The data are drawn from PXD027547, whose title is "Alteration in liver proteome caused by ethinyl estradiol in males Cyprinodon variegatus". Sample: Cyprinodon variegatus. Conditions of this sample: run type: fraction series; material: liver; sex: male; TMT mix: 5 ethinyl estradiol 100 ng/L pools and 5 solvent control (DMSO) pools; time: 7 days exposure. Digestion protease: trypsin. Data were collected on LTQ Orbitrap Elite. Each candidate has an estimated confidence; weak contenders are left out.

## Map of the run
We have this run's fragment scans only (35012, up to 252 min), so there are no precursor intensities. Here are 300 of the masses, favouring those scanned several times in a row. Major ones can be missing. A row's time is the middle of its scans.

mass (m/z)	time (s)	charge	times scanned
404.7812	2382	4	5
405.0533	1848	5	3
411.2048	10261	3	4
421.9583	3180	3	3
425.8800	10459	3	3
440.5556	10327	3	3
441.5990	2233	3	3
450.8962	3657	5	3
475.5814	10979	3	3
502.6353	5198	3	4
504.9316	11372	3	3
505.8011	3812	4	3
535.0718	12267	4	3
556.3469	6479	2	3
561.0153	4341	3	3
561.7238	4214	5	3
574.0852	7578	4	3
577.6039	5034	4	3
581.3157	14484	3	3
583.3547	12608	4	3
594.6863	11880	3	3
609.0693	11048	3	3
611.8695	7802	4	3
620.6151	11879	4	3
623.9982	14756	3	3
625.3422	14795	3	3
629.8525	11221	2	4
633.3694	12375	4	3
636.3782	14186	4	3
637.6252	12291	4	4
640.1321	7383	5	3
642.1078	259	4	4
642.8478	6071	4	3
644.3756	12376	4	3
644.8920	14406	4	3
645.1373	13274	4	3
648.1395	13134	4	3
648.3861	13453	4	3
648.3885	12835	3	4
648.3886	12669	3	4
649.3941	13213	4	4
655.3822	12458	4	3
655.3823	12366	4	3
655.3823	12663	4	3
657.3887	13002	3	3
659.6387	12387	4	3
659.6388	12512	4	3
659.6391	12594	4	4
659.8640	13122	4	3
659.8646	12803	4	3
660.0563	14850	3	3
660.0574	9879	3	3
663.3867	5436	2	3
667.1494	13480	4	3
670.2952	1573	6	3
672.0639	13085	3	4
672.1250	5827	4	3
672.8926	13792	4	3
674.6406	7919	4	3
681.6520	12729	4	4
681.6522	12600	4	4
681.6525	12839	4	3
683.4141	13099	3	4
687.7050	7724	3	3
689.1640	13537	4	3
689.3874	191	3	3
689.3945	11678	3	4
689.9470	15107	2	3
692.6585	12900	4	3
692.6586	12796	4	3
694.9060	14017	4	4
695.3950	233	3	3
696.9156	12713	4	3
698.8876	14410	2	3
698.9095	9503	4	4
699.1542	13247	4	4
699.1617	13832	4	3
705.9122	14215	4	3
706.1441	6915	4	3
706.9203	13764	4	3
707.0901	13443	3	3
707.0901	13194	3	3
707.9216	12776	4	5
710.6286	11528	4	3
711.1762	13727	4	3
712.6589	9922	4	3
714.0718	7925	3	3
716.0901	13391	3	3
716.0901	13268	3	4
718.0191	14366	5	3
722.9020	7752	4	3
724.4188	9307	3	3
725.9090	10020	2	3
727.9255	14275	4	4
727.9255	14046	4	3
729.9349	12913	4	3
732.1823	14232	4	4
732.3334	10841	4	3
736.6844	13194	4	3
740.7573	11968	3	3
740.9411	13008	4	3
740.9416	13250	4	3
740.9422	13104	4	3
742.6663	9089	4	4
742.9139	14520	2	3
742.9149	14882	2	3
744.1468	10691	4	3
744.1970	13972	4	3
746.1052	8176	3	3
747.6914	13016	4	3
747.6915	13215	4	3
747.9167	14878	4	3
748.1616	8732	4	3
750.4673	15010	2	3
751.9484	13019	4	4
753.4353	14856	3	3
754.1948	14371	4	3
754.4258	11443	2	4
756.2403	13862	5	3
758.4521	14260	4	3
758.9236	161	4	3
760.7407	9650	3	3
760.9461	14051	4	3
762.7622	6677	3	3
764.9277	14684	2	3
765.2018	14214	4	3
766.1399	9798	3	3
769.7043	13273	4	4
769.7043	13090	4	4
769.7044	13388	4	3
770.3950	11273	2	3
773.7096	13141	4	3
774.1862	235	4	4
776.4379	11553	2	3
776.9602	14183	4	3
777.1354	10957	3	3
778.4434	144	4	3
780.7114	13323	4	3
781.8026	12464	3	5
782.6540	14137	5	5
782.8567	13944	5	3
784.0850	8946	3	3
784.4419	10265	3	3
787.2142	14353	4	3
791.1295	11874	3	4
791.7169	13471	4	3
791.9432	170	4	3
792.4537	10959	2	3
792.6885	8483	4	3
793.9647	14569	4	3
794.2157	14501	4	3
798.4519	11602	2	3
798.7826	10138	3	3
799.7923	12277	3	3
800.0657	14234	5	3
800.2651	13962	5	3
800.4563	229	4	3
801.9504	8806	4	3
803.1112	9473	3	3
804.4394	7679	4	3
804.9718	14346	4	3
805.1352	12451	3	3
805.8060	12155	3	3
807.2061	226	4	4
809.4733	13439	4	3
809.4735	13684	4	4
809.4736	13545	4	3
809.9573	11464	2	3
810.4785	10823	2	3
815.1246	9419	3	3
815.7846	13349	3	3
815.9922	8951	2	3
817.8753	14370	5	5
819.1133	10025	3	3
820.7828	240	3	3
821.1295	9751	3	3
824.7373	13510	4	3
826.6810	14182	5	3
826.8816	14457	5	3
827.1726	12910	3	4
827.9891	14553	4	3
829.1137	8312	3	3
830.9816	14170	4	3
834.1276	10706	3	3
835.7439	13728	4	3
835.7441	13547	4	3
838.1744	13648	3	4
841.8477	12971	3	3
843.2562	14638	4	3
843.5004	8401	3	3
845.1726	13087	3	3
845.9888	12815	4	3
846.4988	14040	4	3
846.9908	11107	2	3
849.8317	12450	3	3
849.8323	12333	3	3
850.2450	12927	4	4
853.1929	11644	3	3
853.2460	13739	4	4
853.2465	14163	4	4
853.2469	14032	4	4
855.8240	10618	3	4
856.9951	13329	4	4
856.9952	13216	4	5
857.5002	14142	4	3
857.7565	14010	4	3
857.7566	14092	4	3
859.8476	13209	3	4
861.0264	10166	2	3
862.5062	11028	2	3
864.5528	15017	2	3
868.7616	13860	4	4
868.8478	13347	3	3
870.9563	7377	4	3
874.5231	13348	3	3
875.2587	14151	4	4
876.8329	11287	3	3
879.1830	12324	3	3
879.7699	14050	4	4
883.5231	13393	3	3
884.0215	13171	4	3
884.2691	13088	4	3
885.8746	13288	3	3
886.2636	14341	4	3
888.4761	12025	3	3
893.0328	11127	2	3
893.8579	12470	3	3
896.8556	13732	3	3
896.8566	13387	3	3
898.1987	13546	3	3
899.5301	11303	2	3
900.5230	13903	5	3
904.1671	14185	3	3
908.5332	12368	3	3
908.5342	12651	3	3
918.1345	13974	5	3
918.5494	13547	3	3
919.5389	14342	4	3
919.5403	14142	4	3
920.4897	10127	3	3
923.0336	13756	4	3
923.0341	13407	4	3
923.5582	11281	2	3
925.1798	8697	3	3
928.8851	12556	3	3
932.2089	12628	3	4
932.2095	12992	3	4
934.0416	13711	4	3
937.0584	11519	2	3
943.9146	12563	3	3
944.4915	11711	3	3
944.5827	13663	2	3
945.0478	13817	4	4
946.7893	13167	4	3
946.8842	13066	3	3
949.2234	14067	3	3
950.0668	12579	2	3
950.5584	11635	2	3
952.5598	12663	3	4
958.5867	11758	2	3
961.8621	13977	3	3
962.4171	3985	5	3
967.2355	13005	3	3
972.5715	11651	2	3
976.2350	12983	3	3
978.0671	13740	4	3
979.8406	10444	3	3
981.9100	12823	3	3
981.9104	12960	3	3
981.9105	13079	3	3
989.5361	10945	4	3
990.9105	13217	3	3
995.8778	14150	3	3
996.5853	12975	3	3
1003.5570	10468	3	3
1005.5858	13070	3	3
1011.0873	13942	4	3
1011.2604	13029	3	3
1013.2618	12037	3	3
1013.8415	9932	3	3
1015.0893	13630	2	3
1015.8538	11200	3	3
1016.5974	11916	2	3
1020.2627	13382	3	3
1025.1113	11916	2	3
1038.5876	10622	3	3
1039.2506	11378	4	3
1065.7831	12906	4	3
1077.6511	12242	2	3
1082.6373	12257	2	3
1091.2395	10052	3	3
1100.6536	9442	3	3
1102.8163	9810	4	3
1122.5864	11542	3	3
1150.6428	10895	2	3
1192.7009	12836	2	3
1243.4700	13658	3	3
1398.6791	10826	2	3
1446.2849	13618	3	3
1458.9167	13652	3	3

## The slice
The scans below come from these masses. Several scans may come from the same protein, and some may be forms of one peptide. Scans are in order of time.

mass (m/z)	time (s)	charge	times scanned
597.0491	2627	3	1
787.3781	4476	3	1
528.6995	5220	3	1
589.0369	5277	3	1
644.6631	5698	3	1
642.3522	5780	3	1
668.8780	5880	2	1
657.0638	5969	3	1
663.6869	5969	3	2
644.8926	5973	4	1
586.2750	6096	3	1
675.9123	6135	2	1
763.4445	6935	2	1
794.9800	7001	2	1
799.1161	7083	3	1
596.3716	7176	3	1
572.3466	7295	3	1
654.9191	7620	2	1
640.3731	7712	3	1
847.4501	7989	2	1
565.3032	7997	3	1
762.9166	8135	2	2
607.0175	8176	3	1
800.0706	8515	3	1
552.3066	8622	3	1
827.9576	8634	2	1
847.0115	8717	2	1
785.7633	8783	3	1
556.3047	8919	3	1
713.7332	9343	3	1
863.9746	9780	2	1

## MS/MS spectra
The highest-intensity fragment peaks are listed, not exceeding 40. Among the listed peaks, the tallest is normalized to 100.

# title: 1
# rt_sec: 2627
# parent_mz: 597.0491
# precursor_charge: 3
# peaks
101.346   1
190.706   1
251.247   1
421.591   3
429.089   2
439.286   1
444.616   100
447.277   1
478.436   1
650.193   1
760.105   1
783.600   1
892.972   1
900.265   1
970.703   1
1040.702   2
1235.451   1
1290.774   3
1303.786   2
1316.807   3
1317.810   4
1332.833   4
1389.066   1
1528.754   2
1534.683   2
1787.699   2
Peptide: unassigned

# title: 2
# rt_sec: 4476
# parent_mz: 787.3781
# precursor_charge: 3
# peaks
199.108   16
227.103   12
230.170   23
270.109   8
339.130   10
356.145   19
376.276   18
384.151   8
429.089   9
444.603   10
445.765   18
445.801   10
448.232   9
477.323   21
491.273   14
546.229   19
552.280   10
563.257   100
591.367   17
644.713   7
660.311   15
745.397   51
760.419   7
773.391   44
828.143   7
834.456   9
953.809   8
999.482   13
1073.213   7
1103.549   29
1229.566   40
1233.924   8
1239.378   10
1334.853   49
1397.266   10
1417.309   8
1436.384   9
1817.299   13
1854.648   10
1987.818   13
Peptide: RQYDPLPEEEPGDNENTK(tmt) [firm, 99%]
Protein: Solute carrier family 51 member A (A0A3Q2DUE3)
Labelled peaks: 199.108 is internal PE-CO; 227.103 is internal PE; 230.170 is whole tag; 270.109 is internal PGD; 356.145 is internal PEE; 376.276 is y1; 384.151 is internal PGDN; 448.232 is b3; 477.323 is y2; 546.229 is b4-NH3; 552.280 is y8^2; 563.257 is b4; 591.367 is y3; 660.311 is b5; 745.397 is a6; 773.391 is b6; 834.456 is y5; 999.482 is b8; 1103.549 is y8

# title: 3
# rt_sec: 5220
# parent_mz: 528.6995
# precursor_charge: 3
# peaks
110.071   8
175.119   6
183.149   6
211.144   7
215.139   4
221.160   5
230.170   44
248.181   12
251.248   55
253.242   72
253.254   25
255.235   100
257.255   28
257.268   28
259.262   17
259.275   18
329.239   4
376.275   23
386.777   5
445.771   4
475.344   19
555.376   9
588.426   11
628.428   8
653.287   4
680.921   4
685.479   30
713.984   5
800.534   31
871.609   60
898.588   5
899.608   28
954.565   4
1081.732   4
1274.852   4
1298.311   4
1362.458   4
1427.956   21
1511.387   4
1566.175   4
Peptide: (tmt)-VK(tmt)GGVPLVK(tmt) [firm, 99%]
Protein: Eukaryotic translation initiation factor 3 subunit C (EIF3C, A0A3Q2DS51)
Labelled peaks: 230.170 is whole tag; 329.239 is b1; 376.275 is y1; 475.344 is y2; 555.376 is b7^2; 588.426 is y3; 628.428 is y8^2; 685.479 is y4; 800.534 is b4; 871.609 is a5; 898.588 is y7; 899.608 is b5

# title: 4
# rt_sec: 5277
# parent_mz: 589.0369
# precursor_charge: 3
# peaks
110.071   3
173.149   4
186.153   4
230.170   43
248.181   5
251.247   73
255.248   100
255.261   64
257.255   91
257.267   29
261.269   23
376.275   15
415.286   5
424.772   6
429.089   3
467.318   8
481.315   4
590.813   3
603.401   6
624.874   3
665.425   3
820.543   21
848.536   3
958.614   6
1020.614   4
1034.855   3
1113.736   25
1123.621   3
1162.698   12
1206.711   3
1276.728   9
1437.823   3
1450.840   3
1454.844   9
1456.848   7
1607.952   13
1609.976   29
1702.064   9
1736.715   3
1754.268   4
Peptide: (tmt)-GK(tmt)GFLSNNIK(tmt) [good, 90%]
Protein: phospholipid-hydroperoxide glutathione peroxidase (A0A3Q2DD15)
Labelled peaks: 230.170 is whole tag; 376.275 is y1; 424.772 is b4^2; 481.315 is b5^2; 603.401 is y3; 820.543 is a4; 848.536 is b4; 1162.698 is b7; 1276.728 is b8

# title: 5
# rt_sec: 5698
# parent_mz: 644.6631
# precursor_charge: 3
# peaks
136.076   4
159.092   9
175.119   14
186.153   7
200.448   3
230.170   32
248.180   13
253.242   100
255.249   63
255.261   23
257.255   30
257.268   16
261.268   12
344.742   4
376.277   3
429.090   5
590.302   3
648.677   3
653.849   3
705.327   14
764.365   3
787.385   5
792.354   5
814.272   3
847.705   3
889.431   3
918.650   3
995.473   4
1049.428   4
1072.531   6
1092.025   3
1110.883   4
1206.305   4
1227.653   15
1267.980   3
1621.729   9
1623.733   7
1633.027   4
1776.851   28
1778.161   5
Peptide: (tmt)-ESGSDSWK(tmt)QYMR [fair, 80%]
Protein: Alpha-aminoadipic semialdehyde dehydrogenase (A0A3Q2CLA6), if the peptide is right
Labelled peaks: 136.076 is immonium Y; 159.092 is immonium W; 175.119 is y1; 230.170 is whole tag; 590.302 is b4; 705.327 is b5; 764.365 is a6; 787.385 is y11^2; 792.354 is b6; 1227.653 is y7

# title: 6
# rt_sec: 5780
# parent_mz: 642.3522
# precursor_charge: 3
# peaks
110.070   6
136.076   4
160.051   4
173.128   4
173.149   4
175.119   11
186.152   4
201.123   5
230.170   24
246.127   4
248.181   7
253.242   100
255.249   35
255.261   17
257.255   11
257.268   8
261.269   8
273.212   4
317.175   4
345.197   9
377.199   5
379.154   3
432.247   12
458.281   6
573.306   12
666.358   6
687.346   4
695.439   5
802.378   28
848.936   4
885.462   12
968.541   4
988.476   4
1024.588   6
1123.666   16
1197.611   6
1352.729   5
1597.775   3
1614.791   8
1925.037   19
Peptide: (tmt)-DIDGGDVSLEK(tmt)YR [firm, 99%]
Protein: phospholipid-hydroperoxide glutathione peroxidase (A0A3Q2DD15)
Labelled peaks: 136.076 is immonium Y; 175.119 is y1; 230.170 is whole tag; 345.197 is b1; 458.281 is b2; 573.306 is b3; 687.346 is b5; 695.439 is y3; 802.378 is b6; 988.476 is b8; 1123.666 is y7; 1352.729 is y10; 1925.037 is parent

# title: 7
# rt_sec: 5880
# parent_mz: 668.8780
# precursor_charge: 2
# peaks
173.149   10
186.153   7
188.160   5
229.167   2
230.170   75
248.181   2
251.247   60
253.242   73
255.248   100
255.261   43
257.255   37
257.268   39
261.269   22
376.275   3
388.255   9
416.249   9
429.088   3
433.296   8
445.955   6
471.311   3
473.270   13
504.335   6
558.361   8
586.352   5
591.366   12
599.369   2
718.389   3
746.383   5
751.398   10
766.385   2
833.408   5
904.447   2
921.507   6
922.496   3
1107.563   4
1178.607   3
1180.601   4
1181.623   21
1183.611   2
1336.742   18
Peptide: (tmt)-WGIC(cam)SAGK(tmt) [firm, 99%]
Protein: Trans-1,2-dihydrobenzene-1,2-diol dehydrogenase (A0A3Q2DB55)
Labelled peaks: 230.170 is whole tag; 376.275 is y1; 388.255 is a1; 416.249 is b1; 433.296 is y2; 473.270 is b2; 504.335 is y3; 558.361 is a3; 586.352 is b3; 591.366 is y4; 718.389 is a4; 746.383 is b4; 751.398 is y5; 833.408 is b5; 904.447 is b6; 921.507 is y7; 1336.742 is parent

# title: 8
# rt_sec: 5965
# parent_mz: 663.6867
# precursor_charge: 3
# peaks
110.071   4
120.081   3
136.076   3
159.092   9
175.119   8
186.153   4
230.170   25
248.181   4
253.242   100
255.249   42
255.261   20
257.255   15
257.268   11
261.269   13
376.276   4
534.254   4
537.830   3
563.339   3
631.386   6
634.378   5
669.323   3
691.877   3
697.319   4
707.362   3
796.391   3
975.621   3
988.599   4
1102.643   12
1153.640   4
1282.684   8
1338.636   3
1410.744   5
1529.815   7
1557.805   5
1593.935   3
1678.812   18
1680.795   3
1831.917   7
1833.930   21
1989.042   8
Peptide: (tmt)-SC(cam)GYVK(tmt)EQFAWR [good, 90%]
Protein: Ribosomal protein S10 (A0A3Q2FWB5)
Labelled peaks: 120.081 is immonium F; 136.076 is immonium Y; 159.092 is immonium W; 175.119 is y1; 230.170 is whole tag; 534.254 is b3; 669.323 is a4; 697.319 is b4; 707.362 is y5; 796.391 is b5; 1153.640 is b6; 1282.684 is b7; 1410.744 is b8; 1529.815 is a9; 1557.805 is b9; 1989.042 is parent

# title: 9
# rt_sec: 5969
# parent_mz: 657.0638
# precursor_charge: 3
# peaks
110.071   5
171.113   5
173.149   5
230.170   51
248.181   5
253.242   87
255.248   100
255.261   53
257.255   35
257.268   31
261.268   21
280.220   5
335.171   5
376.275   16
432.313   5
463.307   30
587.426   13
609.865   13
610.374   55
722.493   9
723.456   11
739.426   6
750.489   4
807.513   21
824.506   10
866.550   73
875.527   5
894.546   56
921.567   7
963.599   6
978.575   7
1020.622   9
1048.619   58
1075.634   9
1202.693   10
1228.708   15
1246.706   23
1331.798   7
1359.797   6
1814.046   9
Peptide: (tmt)-K(tmt)YGSPGPTIFSK(tmt) [firm, 99%]
Protein: Histidine triad nucleotide binding protein 2 (A0A3Q2D3Z7)
Labelled peaks: 230.170 is whole tag; 376.275 is y1; 463.307 is y2; 587.426 is b1; 610.374 is y3; 722.493 is a2; 723.456 is y4; 750.489 is b2; 807.513 is b3; 824.506 is y5; 866.550 is a4; 894.546 is b4; 921.567 is y6; 978.575 is y7; 1020.622 is a6; 1048.619 is b6; 1075.634 is y8; 1228.708 is b8-H2O; 1246.706 is b8; 1331.798 is a9; 1359.797 is b9

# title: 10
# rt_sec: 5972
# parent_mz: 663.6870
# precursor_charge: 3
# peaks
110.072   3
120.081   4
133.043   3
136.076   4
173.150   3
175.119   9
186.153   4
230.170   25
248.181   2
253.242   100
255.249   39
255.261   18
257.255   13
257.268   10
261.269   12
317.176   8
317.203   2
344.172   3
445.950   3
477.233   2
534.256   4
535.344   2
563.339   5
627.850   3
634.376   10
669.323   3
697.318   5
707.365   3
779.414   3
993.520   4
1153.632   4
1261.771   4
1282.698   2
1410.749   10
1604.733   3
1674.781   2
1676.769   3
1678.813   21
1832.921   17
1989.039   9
Same precursor as scan 8 and at about the same time. Shared peaks include scan 8's b3, b4, b7, b8, y1 and y5.
Peptide: (tmt)-SC(cam)GYVK(tmt)EQFAWR [good, 90%]
Protein: Ribosomal protein S10 (A0A3Q2FWB5)
Labelled peaks: 120.081 is immonium F; 133.043 is immonium C(cam); 136.076 is immonium Y; 175.119 is y1; 230.170 is whole tag; 317.203 is b1; 344.172 is y2-NH3; 477.233 is b2; 534.256 is b3; 669.323 is a4; 697.318 is b4; 707.365 is y5; 779.414 is b9^2; 1282.698 is b7; 1410.749 is b8; 1989.039 is parent

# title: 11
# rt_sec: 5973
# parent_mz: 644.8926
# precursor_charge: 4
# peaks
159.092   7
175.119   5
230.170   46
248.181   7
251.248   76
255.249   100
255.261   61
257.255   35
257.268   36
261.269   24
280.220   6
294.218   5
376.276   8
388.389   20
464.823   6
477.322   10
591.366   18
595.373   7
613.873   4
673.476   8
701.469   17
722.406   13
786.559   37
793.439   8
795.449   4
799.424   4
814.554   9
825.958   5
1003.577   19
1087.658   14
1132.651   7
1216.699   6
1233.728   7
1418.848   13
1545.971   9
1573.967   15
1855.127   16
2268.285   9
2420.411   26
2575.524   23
Peptide: (tmt)-K(tmt)NILC(cam)EK(tmt)PLAMNTK(tmt) [firm, 99%]
Protein: Trans-1,2-dihydrobenzene-1,2-diol dehydrogenase (A0A3Q2DB55)
Labelled peaks: 230.170 is whole tag; 294.218 is b1^2; 376.276 is y1; 477.322 is y2; 591.366 is y3; 595.373 is b9^3; 673.476 is a2; 701.469 is b2; 722.406 is y4; 786.559 is a3; 793.439 is y5; 814.554 is b3; 1003.577 is y7; 1087.658 is b5; 1216.699 is b6; 1545.971 is a7; 1573.967 is b7; 1855.127 is b10

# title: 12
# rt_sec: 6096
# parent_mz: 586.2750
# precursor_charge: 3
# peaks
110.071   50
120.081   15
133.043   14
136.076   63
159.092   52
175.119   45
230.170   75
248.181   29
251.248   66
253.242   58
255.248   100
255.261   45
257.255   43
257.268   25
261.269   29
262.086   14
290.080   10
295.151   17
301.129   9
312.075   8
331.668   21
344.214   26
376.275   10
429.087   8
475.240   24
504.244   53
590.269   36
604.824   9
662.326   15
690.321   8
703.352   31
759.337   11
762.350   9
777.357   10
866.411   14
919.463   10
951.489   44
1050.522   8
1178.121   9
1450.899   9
Peptide: (tmt)-NC(cam)WSNYLDYHR [firm, 99%]
Protein: Cytochrome c oxidase subunit (A0A3Q2DLF7)
Labelled peaks: 110.071 is immonium H; 133.043 is immonium C(cam); 136.076 is immonium Y; 159.092 is immonium W; 175.119 is y1; 230.170 is whole tag; 295.151 is y2-NH3; 301.129 is internal YH; 344.214 is b1; 475.240 is y3; 504.244 is b2; 590.269 is y4; 662.326 is a3; 690.321 is b3; 703.352 is y5; 759.337 is b4-H2O; 777.357 is b4; 866.411 is y6

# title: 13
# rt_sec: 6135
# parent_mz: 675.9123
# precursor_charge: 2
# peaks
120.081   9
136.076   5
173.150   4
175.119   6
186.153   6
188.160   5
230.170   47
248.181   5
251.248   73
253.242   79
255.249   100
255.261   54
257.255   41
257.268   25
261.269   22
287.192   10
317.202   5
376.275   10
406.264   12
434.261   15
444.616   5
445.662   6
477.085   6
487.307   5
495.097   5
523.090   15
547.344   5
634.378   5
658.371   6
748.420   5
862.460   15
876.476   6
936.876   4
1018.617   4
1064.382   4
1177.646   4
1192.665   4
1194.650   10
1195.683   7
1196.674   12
Compared with scan 4, this peptide measures about 414.28 Da lighter. Recurring here: scan 4's y1. Moved by the same mass: that scan's b4 to 434.261 (b2 here), b7 to 748.420 (b5 here), b8 to 862.460 (b6 here).
Peptide: (tmt)-GFLSNNIK(tmt) [good, 90%]
Protein: phospholipid-hydroperoxide glutathione peroxidase (A0A3Q2DD15)
Labelled peaks: 120.081 is immonium F; 230.170 is whole tag; 287.192 is b1; 376.275 is y1; 406.264 is a2; 434.261 is b2; 547.344 is b3; 634.378 is b4; 748.420 is b5; 862.460 is b6

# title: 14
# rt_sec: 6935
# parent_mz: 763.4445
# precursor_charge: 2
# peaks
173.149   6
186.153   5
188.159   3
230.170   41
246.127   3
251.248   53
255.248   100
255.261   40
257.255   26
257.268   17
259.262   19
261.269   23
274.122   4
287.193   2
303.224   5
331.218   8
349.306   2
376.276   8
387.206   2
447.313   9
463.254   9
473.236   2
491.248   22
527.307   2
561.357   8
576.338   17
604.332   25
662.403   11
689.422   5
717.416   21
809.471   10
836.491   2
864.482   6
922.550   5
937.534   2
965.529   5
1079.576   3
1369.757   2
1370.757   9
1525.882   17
Peptide: (tmt)-TC(cam)LLFTNAK(tmt) [firm, 99%]
Protein: Trans-1,2-dihydrobenzene-1,2-diol dehydrogenase (A0A3Q2DB55)
Labelled peaks: 230.170 is whole tag; 303.224 is a1; 331.218 is b1; 376.276 is y1; 387.206 is internal C(cam)LL; 447.313 is y2; 463.254 is a2; 473.236 is b2-H2O; 491.248 is b2; 561.357 is y3; 576.338 is a3; 604.332 is b3; 662.403 is y4; 689.422 is a4; 717.416 is b4; 809.471 is y5; 836.491 is a5; 864.482 is b5; 922.550 is y6; 937.534 is a6; 965.529 is b6; 1079.576 is b7; 1525.882 is parent

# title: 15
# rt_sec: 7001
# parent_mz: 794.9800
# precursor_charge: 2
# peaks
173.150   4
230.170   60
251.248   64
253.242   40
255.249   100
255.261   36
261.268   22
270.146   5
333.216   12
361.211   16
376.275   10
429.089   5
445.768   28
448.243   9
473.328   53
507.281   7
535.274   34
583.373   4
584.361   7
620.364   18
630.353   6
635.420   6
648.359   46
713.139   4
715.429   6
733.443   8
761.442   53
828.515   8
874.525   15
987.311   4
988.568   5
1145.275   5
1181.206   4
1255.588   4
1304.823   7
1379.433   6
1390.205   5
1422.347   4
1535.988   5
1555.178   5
Peptide: (tmt)-MSSLLINQPK(tmt) [firm, 99%]
Protein: Alpha-aminoadipic semialdehyde dehydrogenase (A0A3Q2CLA6)
Labelled peaks: 230.170 is whole tag; 333.216 is a1; 361.211 is b1; 376.275 is y1; 448.243 is b2; 473.328 is y2; 507.281 is a3; 535.274 is b3; 583.373 is y3-H2O; 584.361 is y3-NH3; 620.364 is a4; 630.353 is b4-H2O; 648.359 is b4; 715.429 is y4; 733.443 is a5; 761.442 is b5; 828.515 is y5; 874.525 is b6; 988.568 is b7

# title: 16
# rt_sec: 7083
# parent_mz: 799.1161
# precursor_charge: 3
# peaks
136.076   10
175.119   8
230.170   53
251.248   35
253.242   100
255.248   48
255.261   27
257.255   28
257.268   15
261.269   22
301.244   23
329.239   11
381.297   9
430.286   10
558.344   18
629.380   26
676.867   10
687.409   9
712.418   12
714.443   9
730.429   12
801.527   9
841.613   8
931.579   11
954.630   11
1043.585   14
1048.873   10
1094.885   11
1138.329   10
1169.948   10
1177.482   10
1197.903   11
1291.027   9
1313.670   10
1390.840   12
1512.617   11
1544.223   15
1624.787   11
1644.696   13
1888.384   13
Peptide: (tmt)-VTQATLAEYEETVQK(tmt)AR [good, 95%]
Protein: Alpha-aminoadipic semialdehyde dehydrogenase (A0A3Q2CLA6)
Labelled peaks: 136.076 is immonium Y; 175.119 is y1; 230.170 is whole tag; 301.244 is a1; 329.239 is b1; 430.286 is b2; 558.344 is b3; 629.380 is b4; 676.867 is y9^2; 712.418 is b5-H2O; 714.443 is y4-NH3; 730.429 is b5; 931.579 is y6; 1043.585 is b8

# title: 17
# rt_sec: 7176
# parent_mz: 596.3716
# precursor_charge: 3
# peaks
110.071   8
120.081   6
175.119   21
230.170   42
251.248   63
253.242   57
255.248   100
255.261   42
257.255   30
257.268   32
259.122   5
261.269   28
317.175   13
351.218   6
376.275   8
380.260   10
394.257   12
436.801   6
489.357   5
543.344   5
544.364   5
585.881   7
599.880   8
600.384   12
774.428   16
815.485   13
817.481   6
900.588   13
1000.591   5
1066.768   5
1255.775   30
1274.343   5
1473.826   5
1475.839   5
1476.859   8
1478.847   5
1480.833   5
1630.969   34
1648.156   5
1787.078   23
Peptide: (tmt)-AK(tmt)ELLGQGLLMR [good, 90%]
Protein: Eukaryotic translation initiation factor 3 subunit C (EIF3C, A0A3Q2DS51)
Labelled peaks: 175.119 is y1; 230.170 is whole tag; 394.257 is b3^2; 599.880 is b7^2; 774.428 is y7; 900.588 is b4; 1000.591 is y9; 1255.775 is b8

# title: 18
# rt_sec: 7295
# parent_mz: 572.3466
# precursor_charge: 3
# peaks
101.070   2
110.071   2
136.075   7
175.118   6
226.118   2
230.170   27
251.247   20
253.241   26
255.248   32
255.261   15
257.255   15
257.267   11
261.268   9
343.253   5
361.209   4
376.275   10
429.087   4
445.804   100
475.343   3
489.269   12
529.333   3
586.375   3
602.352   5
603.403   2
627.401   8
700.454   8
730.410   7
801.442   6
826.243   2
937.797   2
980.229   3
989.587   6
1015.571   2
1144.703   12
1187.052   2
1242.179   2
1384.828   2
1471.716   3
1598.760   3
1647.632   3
Peptide: (tmt)-MQLQALTPQVK(tmt) [firm, 99%]
Protein: E3 UFM1-protein ligase 1 (A0A3Q2CWR1)
Labelled peaks: 101.070 is immonium Q; 230.170 is whole tag; 361.209 is b1; 376.275 is y1; 475.343 is y2; 489.269 is b2; 586.375 is y3-NH3; 602.352 is b3; 603.403 is y3; 700.454 is y4; 730.410 is b4; 801.442 is b5; 1015.571 is b7

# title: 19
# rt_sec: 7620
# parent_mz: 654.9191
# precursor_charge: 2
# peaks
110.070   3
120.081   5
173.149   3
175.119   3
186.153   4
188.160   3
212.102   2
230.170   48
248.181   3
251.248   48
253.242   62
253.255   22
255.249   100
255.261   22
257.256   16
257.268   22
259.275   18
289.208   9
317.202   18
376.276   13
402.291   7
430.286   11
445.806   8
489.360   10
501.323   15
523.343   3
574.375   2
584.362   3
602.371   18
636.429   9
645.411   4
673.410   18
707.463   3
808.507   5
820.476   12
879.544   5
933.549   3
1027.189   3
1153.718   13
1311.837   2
Peptide: (tmt)-SLATAFLK(tmt) [firm, 99%]
Protein: Eukaryotic translation initiation factor 3 subunit C (EIF3C, A0A3Q2DS51)
Labelled peaks: 120.081 is immonium F; 230.170 is whole tag; 289.208 is a1; 317.202 is b1; 376.276 is y1; 402.291 is a2; 430.286 is b2; 489.360 is y2; 501.323 is b3; 574.375 is a4; 584.362 is b4-H2O; 602.371 is b4; 636.429 is y3; 645.411 is a5; 673.410 is b5; 707.463 is y4; 808.507 is y5; 820.476 is b6; 879.544 is y6; 933.549 is b7

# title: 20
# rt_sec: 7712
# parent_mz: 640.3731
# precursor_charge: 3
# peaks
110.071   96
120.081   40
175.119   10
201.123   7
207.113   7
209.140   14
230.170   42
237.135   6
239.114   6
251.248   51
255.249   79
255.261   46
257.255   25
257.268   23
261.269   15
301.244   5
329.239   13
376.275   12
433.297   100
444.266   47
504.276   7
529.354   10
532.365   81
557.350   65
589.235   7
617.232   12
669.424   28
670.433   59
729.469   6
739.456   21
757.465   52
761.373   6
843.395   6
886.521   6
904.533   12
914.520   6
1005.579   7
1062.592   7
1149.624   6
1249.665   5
Peptide: (tmt)-VDLLSFTGSTHVGK(tmt) [firm, 99%]
Protein: Alpha-aminoadipic semialdehyde dehydrogenase (A0A3Q2CLA6)
Labelled peaks: 110.071 is immonium H; 120.081 is immonium F; 201.123 is internal LS; 209.140 is internal HV-CO; 230.170 is whole tag; 237.135 is internal HV; 239.114 is internal TH; 301.244 is a1; 329.239 is b1; 376.275 is y1; 433.297 is y2; 444.266 is b2; 529.354 is a3; 532.365 is y3; 557.350 is b3; 669.424 is y4; 670.433 is b4; 729.469 is a5; 739.456 is b5-H2O; 757.465 is b5; 886.521 is b6-H2O; 904.533 is b6; 914.520 is y7; 1005.579 is b7; 1062.592 is b8; 1149.624 is b9; 1249.665 is y10

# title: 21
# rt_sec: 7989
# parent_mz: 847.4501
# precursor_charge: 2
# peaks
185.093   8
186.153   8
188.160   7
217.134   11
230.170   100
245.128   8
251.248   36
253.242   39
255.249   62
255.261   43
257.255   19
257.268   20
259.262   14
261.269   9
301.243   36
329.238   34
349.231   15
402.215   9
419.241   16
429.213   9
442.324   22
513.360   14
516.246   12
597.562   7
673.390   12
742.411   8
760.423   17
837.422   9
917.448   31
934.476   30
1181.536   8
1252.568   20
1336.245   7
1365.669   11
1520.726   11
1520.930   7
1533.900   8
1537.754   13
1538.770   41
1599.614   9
Peptide: (tmt)-VIAC(cam)SPPFSSPFR [firm, 99%]
Protein: Solute carrier family 51 member A (A0A3Q2DUE3)
Labelled peaks: 230.170 is whole tag; 301.243 is a1; 329.238 is b1; 402.215 is y3-NH3; 419.241 is y3; 429.213 is internal SPPF; 442.324 is b2; 513.360 is b3; 516.246 is internal PPFSS; 673.390 is b4; 742.411 is b5-H2O; 760.423 is b5; 837.422 is y7; 917.448 is y8-NH3; 934.476 is y8; 1181.536 is y10; 1252.568 is y11; 1365.669 is y12

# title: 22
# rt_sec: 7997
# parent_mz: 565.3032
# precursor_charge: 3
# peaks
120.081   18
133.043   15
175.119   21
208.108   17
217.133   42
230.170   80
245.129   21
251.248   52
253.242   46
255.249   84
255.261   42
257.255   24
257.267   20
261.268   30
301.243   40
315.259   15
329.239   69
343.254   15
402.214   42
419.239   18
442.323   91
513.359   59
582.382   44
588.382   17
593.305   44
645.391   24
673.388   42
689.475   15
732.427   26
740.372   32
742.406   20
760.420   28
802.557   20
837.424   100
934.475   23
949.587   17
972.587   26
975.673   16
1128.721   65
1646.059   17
The same neutral mass as scan 21, in a different charge state and at about the same time. The peaks in common include scan 21's b1, b2, b3, b4, b5, y3, y7 and y8.
Peptide: (tmt)-VIAC(cam)SPPFSSPFR [firm, 99%]
Protein: Solute carrier family 51 member A (A0A3Q2DUE3)
Labelled peaks: 120.081 is immonium F; 133.043 is immonium C(cam); 175.119 is y1; 230.170 is whole tag; 245.129 is y4-NH3^2; 301.243 is a1; 329.239 is b1; 402.214 is y3-NH3; 419.239 is y3; 442.323 is b2; 513.359 is b3; 593.305 is y5; 645.391 is a4; 673.388 is b4; 732.427 is a5; 740.372 is y6; 742.406 is b5-H2O; 760.420 is b5; 837.424 is y7; 934.475 is y8

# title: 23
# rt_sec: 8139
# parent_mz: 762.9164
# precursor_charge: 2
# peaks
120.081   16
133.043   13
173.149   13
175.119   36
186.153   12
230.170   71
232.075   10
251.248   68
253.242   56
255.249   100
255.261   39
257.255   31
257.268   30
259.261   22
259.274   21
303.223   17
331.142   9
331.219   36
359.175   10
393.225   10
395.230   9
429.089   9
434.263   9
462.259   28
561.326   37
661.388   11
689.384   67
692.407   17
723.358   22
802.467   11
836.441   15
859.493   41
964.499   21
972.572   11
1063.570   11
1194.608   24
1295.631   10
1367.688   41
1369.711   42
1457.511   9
Peptide: (tmt)-TMVQLGIC(cam)AFR [firm, 99%]
Protein: Eukaryotic translation initiation factor 3 subunit C (EIF3C, A0A3Q2DS51)
Labelled peaks: 120.081 is immonium F; 133.043 is immonium C(cam); 175.119 is y1; 230.170 is whole tag; 303.223 is a1; 331.142 is internal GIC(cam); 331.219 is b1; 359.175 is internal MVQ; 393.225 is y3; 434.263 is a2; 462.259 is b2; 561.326 is b3; 661.388 is a4; 689.384 is b4; 723.358 is y6; 802.467 is b5; 836.441 is y7; 859.493 is b6; 964.499 is y8; 972.572 is b7; 1063.570 is y9; 1194.608 is y10

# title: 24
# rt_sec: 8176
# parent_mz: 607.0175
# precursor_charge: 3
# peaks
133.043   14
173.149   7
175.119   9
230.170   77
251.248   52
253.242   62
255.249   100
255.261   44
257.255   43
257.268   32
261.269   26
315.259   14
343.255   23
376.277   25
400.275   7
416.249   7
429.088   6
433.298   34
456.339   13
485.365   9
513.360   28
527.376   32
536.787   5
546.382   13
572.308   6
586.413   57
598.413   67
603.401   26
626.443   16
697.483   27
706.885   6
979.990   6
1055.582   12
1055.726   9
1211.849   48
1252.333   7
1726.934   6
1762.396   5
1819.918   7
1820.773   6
Peptide: (tmt)-LIAAVC(cam)NNMGLGK(tmt) [firm, 99%]
Protein: dihydrofolate reductase (A0A3Q2EAA7)
Labelled peaks: 133.043 is immonium C(cam); 230.170 is whole tag; 315.259 is a1; 343.255 is b1; 376.277 is y1; 433.298 is y2; 456.339 is b2; 527.376 is b3; 546.382 is y3; 598.413 is b4; 603.401 is y4; 697.483 is b5

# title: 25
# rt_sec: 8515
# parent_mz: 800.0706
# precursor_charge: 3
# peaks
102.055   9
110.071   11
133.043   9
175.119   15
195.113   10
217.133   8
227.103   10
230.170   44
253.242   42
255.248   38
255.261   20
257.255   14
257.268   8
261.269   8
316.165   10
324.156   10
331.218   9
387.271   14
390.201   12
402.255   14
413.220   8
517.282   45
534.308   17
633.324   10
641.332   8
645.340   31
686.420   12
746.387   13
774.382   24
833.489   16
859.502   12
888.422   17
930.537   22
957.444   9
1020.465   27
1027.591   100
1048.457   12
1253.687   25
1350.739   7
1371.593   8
Peptide: (tmt)-TADQENC(cam)PPEPPFAIDVIR [firm, 99%]
Protein: Solute carrier family 51 member A (A0A3Q2DUE3)
Labelled peaks: 102.055 is immonium E; 133.043 is immonium C(cam); 175.119 is y1; 195.113 is internal PP; 227.103 is internal PE; 230.170 is whole tag; 316.165 is internal PFA; 324.156 is internal PPE; 331.218 is b1; 387.271 is y3; 402.255 is b2; 413.220 is internal PPFA; 517.282 is b3; 641.332 is internal PPFAID; 645.340 is b4; 686.420 is y6; 746.387 is a5; 774.382 is b5; 833.489 is y7; 888.422 is b6; 930.537 is y8; 1020.465 is a7; 1027.591 is y9; 1048.457 is b7; 1253.687 is y11; 1350.739 is y12; 1371.593 is b10

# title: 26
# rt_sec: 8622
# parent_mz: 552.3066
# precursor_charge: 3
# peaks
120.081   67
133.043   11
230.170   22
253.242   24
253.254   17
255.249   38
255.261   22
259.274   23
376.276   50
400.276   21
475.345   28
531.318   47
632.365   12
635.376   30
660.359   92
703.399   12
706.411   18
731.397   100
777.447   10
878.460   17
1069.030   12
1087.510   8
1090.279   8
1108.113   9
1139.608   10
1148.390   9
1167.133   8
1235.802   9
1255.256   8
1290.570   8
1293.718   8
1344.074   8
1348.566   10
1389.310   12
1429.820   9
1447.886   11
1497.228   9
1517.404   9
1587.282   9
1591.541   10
Peptide: (tmt)-GLMEAFAAC(cam)VK(tmt) [firm, 99%]
Protein: Si:dkey-16p21.8 (A0A3Q2DLT2)
Labelled peaks: 120.081 is immonium F; 133.043 is immonium C(cam); 230.170 is whole tag; 376.276 is y1; 400.276 is b2; 475.345 is y2; 531.318 is b3; 632.365 is a4; 635.376 is y3; 660.359 is b4; 703.399 is a5; 706.411 is y4; 731.397 is b5; 777.447 is y5; 878.460 is b6

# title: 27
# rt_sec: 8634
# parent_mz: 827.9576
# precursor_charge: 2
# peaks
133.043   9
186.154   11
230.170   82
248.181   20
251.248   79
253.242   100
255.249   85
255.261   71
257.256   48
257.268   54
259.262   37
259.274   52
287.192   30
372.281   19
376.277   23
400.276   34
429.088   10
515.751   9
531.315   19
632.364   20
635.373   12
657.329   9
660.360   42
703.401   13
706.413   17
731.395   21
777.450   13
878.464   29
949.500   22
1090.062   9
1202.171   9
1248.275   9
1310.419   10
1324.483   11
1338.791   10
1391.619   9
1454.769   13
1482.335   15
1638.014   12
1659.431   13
Same neutral mass as scan 26, in a different charge state and at about the same time. The peaks in common include scan 26's b3, b4, b5, b6, y1, y3, y4 and y5.
Peptide: (tmt)-GLMEAFAAC(cam)VK(tmt) [firm, 99%]
Protein: Si:dkey-16p21.8 (A0A3Q2DLT2)
Labelled peaks: 133.043 is immonium C(cam); 230.170 is whole tag; 287.192 is b1; 372.281 is a2; 376.277 is y1; 400.276 is b2; 531.315 is b3; 632.364 is a4; 635.373 is y3; 660.360 is b4; 703.401 is a5; 706.413 is y4; 731.395 is b5; 777.450 is y5; 878.464 is b6; 949.500 is b7

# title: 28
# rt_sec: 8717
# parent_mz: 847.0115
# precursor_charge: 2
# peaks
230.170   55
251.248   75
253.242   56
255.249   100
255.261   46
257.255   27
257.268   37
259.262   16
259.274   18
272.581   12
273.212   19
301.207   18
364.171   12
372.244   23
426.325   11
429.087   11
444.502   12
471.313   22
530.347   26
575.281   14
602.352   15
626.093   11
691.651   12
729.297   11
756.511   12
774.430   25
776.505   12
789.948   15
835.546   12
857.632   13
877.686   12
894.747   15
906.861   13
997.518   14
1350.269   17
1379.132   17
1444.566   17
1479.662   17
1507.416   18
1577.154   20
Peptide: (tmt)-AAVMATLLYPGK(tmt) [firm, 99%]
Protein: Methylthioribulose-1-phosphate dehydratase (APIP, A0A3Q2DSX7)
Labelled peaks: 230.170 is whole tag; 273.212 is a1; 301.207 is b1; 372.244 is b2; 471.313 is b3; 530.347 is y3; 602.352 is b4; 774.430 is b6

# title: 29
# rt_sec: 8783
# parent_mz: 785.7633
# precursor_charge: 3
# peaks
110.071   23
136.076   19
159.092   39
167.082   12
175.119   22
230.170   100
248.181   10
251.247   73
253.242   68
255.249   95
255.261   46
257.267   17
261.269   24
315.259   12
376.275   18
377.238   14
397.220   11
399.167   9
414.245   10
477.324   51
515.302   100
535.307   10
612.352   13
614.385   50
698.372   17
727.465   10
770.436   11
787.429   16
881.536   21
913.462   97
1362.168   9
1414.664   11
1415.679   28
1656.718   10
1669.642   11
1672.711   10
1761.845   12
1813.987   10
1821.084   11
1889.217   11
Peptide: (tmt)-IGDPWDPSTLYGPLHTK(tmt) [firm, 99%]
Protein: Alpha-aminoadipic semialdehyde dehydrogenase (A0A3Q2CLA6)
Labelled peaks: 110.071 is immonium H; 136.076 is immonium Y; 159.092 is immonium W; 230.170 is whole tag; 315.259 is a1; 376.275 is y1; 399.167 is internal DPW; 477.324 is y2; 515.302 is b3; 612.352 is b4; 614.385 is y3; 727.465 is y4; 881.536 is y6; 913.462 is b6

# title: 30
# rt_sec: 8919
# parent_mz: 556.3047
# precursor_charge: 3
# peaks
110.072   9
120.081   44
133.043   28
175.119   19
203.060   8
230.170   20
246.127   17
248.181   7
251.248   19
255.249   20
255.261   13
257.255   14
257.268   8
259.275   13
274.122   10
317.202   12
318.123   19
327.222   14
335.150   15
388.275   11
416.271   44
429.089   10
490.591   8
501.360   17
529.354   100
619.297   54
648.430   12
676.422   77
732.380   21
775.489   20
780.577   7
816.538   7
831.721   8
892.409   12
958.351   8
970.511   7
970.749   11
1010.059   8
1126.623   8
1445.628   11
Peptide: (tmt)-SVLFVC(cam)LGNIC(cam)R [firm, 99%]
Protein: Low molecular weight phosphotyrosine protein phosphatase (A0A3Q2EGH1)
Labelled peaks: 120.081 is immonium F; 133.043 is immonium C(cam); 175.119 is y1; 230.170 is whole tag; 246.127 is internal C(cam)L-CO; 274.122 is internal C(cam)L; 317.202 is b1; 318.123 is y2-NH3; 335.150 is y2; 388.275 is a2; 416.271 is b2; 501.360 is a3; 529.354 is b3; 619.297 is y5; 648.430 is a4; 676.422 is b4; 732.380 is y6; 775.489 is b5; 892.409 is y7

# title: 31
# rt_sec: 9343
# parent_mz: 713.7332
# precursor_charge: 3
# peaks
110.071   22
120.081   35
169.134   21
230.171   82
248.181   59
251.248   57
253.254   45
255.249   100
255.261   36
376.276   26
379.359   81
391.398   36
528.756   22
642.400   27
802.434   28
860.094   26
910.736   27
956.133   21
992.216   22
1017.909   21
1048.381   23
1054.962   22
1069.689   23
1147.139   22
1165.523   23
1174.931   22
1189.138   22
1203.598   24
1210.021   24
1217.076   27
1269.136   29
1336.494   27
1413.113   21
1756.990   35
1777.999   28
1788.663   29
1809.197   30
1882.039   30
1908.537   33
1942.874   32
Peptide: unidentified

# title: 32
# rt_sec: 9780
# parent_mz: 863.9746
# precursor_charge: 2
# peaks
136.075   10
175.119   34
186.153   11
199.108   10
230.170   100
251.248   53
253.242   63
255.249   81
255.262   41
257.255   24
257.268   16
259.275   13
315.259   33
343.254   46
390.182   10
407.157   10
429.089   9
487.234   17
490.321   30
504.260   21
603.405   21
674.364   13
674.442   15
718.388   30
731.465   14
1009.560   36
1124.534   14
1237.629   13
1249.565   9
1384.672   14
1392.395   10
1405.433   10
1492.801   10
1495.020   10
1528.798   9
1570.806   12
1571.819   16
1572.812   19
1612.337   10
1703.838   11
Peptide: (tmt)-LFLAGYDLTPTMR [firm, 99%]
Protein: VPS26, retromer complex component B (A0A3Q2CAP7)
Labelled peaks: 136.075 is immonium Y; 175.119 is y1; 230.170 is whole tag; 315.259 is a1; 343.254 is b1; 390.182 is y3-NH3; 407.157 is internal AGYD; 487.234 is y4-NH3; 490.321 is b2; 504.260 is y4; 603.405 is b3; 674.442 is b4; 718.388 is y6; 731.465 is b5; 1009.560 is b7; 1124.534 is y10; 1237.629 is y11; 1384.672 is y12

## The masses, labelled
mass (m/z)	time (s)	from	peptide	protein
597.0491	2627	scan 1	unknown	-
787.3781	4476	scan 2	RQYDPLPEEEPGDNENTK(tmt)	Solute carrier family 51 member A (A0A3Q2DUE3)
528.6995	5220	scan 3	(tmt)-VK(tmt)GGVPLVK(tmt)	EIF3C
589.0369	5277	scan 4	(tmt)-GK(tmt)GFLSNNIK(tmt)	phospholipid-hydroperoxide glutathione peroxidase (A0A3Q2DD15)
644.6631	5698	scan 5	(tmt)-ESGSDSWK(tmt)QYMR (uncertain)	Alpha-aminoadipic semialdehyde dehydrogenase (A0A3Q2CLA6), if the peptide is right
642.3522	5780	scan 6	(tmt)-DIDGGDVSLEK(tmt)YR	phospholipid-hydroperoxide glutathione peroxidase (A0A3Q2DD15)
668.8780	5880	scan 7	(tmt)-WGIC(cam)SAGK(tmt)	Trans-1,2-dihydrobenzene-1,2-diol dehydrogenase (A0A3Q2DB55)
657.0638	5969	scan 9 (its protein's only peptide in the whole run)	(tmt)-K(tmt)YGSPGPTIFSK(tmt)	Histidine triad nucleotide binding protein 2 (A0A3Q2D3Z7) (rests on one peptide)
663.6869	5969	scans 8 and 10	(tmt)-SC(cam)GYVK(tmt)EQFAWR	Ribosomal protein S10 (A0A3Q2FWB5)
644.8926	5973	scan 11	(tmt)-K(tmt)NILC(cam)EK(tmt)PLAMNTK(tmt)	Trans-1,2-dihydrobenzene-1,2-diol dehydrogenase (A0A3Q2DB55)
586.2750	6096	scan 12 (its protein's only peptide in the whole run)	(tmt)-NC(cam)WSNYLDYHR	Cytochrome c oxidase subunit (A0A3Q2DLF7) (rests on one peptide)
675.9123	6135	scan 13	(tmt)-GFLSNNIK(tmt)	phospholipid-hydroperoxide glutathione peroxidase (A0A3Q2DD15)
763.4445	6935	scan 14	(tmt)-TC(cam)LLFTNAK(tmt)	Trans-1,2-dihydrobenzene-1,2-diol dehydrogenase (A0A3Q2DB55)
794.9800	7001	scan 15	(tmt)-MSSLLINQPK(tmt)	Alpha-aminoadipic semialdehyde dehydrogenase (A0A3Q2CLA6)
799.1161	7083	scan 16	(tmt)-VTQATLAEYEETVQK(tmt)AR	Alpha-aminoadipic semialdehyde dehydrogenase (A0A3Q2CLA6)
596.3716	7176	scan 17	(tmt)-AK(tmt)ELLGQGLLMR	EIF3C
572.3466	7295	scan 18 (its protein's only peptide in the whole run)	(tmt)-MQLQALTPQVK(tmt)	E3 UFM1-protein ligase 1 (A0A3Q2CWR1) (rests on one peptide)
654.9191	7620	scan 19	(tmt)-SLATAFLK(tmt)	EIF3C
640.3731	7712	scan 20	(tmt)-VDLLSFTGSTHVGK(tmt)	Alpha-aminoadipic semialdehyde dehydrogenase (A0A3Q2CLA6)
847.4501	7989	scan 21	(tmt)-VIAC(cam)SPPFSSPFR	Solute carrier family 51 member A (A0A3Q2DUE3)
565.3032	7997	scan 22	(tmt)-VIAC(cam)SPPFSSPFR	Solute carrier family 51 member A (A0A3Q2DUE3)
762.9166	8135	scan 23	(tmt)-TMVQLGIC(cam)AFR	EIF3C
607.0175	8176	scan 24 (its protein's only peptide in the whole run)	(tmt)-LIAAVC(cam)NNMGLGK(tmt)	dihydrofolate reductase (A0A3Q2EAA7) (rests on one peptide)
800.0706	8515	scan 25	(tmt)-TADQENC(cam)PPEPPFAIDVIR	Solute carrier family 51 member A (A0A3Q2DUE3)
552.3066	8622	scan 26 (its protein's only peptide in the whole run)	(tmt)-GLMEAFAAC(cam)VK(tmt)	Si:dkey-16p21.8 (A0A3Q2DLT2) (rests on one peptide)
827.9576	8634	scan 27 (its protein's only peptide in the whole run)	(tmt)-GLMEAFAAC(cam)VK(tmt)	Si:dkey-16p21.8 (A0A3Q2DLT2) (rests on one peptide)
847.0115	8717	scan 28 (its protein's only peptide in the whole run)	(tmt)-AAVMATLLYPGK(tmt)	APIP (rests on one peptide)
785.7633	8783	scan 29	(tmt)-IGDPWDPSTLYGPLHTK(tmt)	Alpha-aminoadipic semialdehyde dehydrogenase (A0A3Q2CLA6)
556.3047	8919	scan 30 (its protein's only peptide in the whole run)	(tmt)-SVLFVC(cam)LGNIC(cam)R	Low molecular weight phosphotyrosine protein phosphatase (A0A3Q2EGH1) (rests on one peptide)
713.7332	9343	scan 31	unknown	-
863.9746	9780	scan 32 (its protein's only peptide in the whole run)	(tmt)-LFLAGYDLTPTMR	VPS26, retromer complex component B (A0A3Q2CAP7) (rests on one peptide)

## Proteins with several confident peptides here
- Scans 2, 21, 22 and 25: 3 peptides of Solute carrier family 51 member A (A0A3Q2DUE3). These scans cover residues 8-26, 262-274 and 300-317 of its 325 residues.
- Scans 3, 17, 19 and 23: 4 peptides of Eukaryotic translation initiation factor 3 subunit C (EIF3C, A0A3Q2DS51). These scans cover residues 255-262, 305-313, 612-622 and 642-653 of its 927 residues.
- Scans 4, 6 and 13: 3 peptides of phospholipid-hydroperoxide glutathione peroxidase (A0A3Q2DD15). These scans cover residues 23-35 and 117-126 of its 178 residues.
- Scans 7, 11 and 14: 3 peptides of Trans-1,2-dihydrobenzene-1,2-diol dehydrogenase (A0A3Q2DB55). These scans cover residues 5-12 and 82-104 of its 333 residues.
- Scans 15, 16, 20 and 29: 4 peptides of Alpha-aminoadipic semialdehyde dehydrogenase (A0A3Q2CLA6). These scans cover residues 32-41, 83-99, 270-283 and 362-378 of its 542 residues. Scan 5 may belong here too.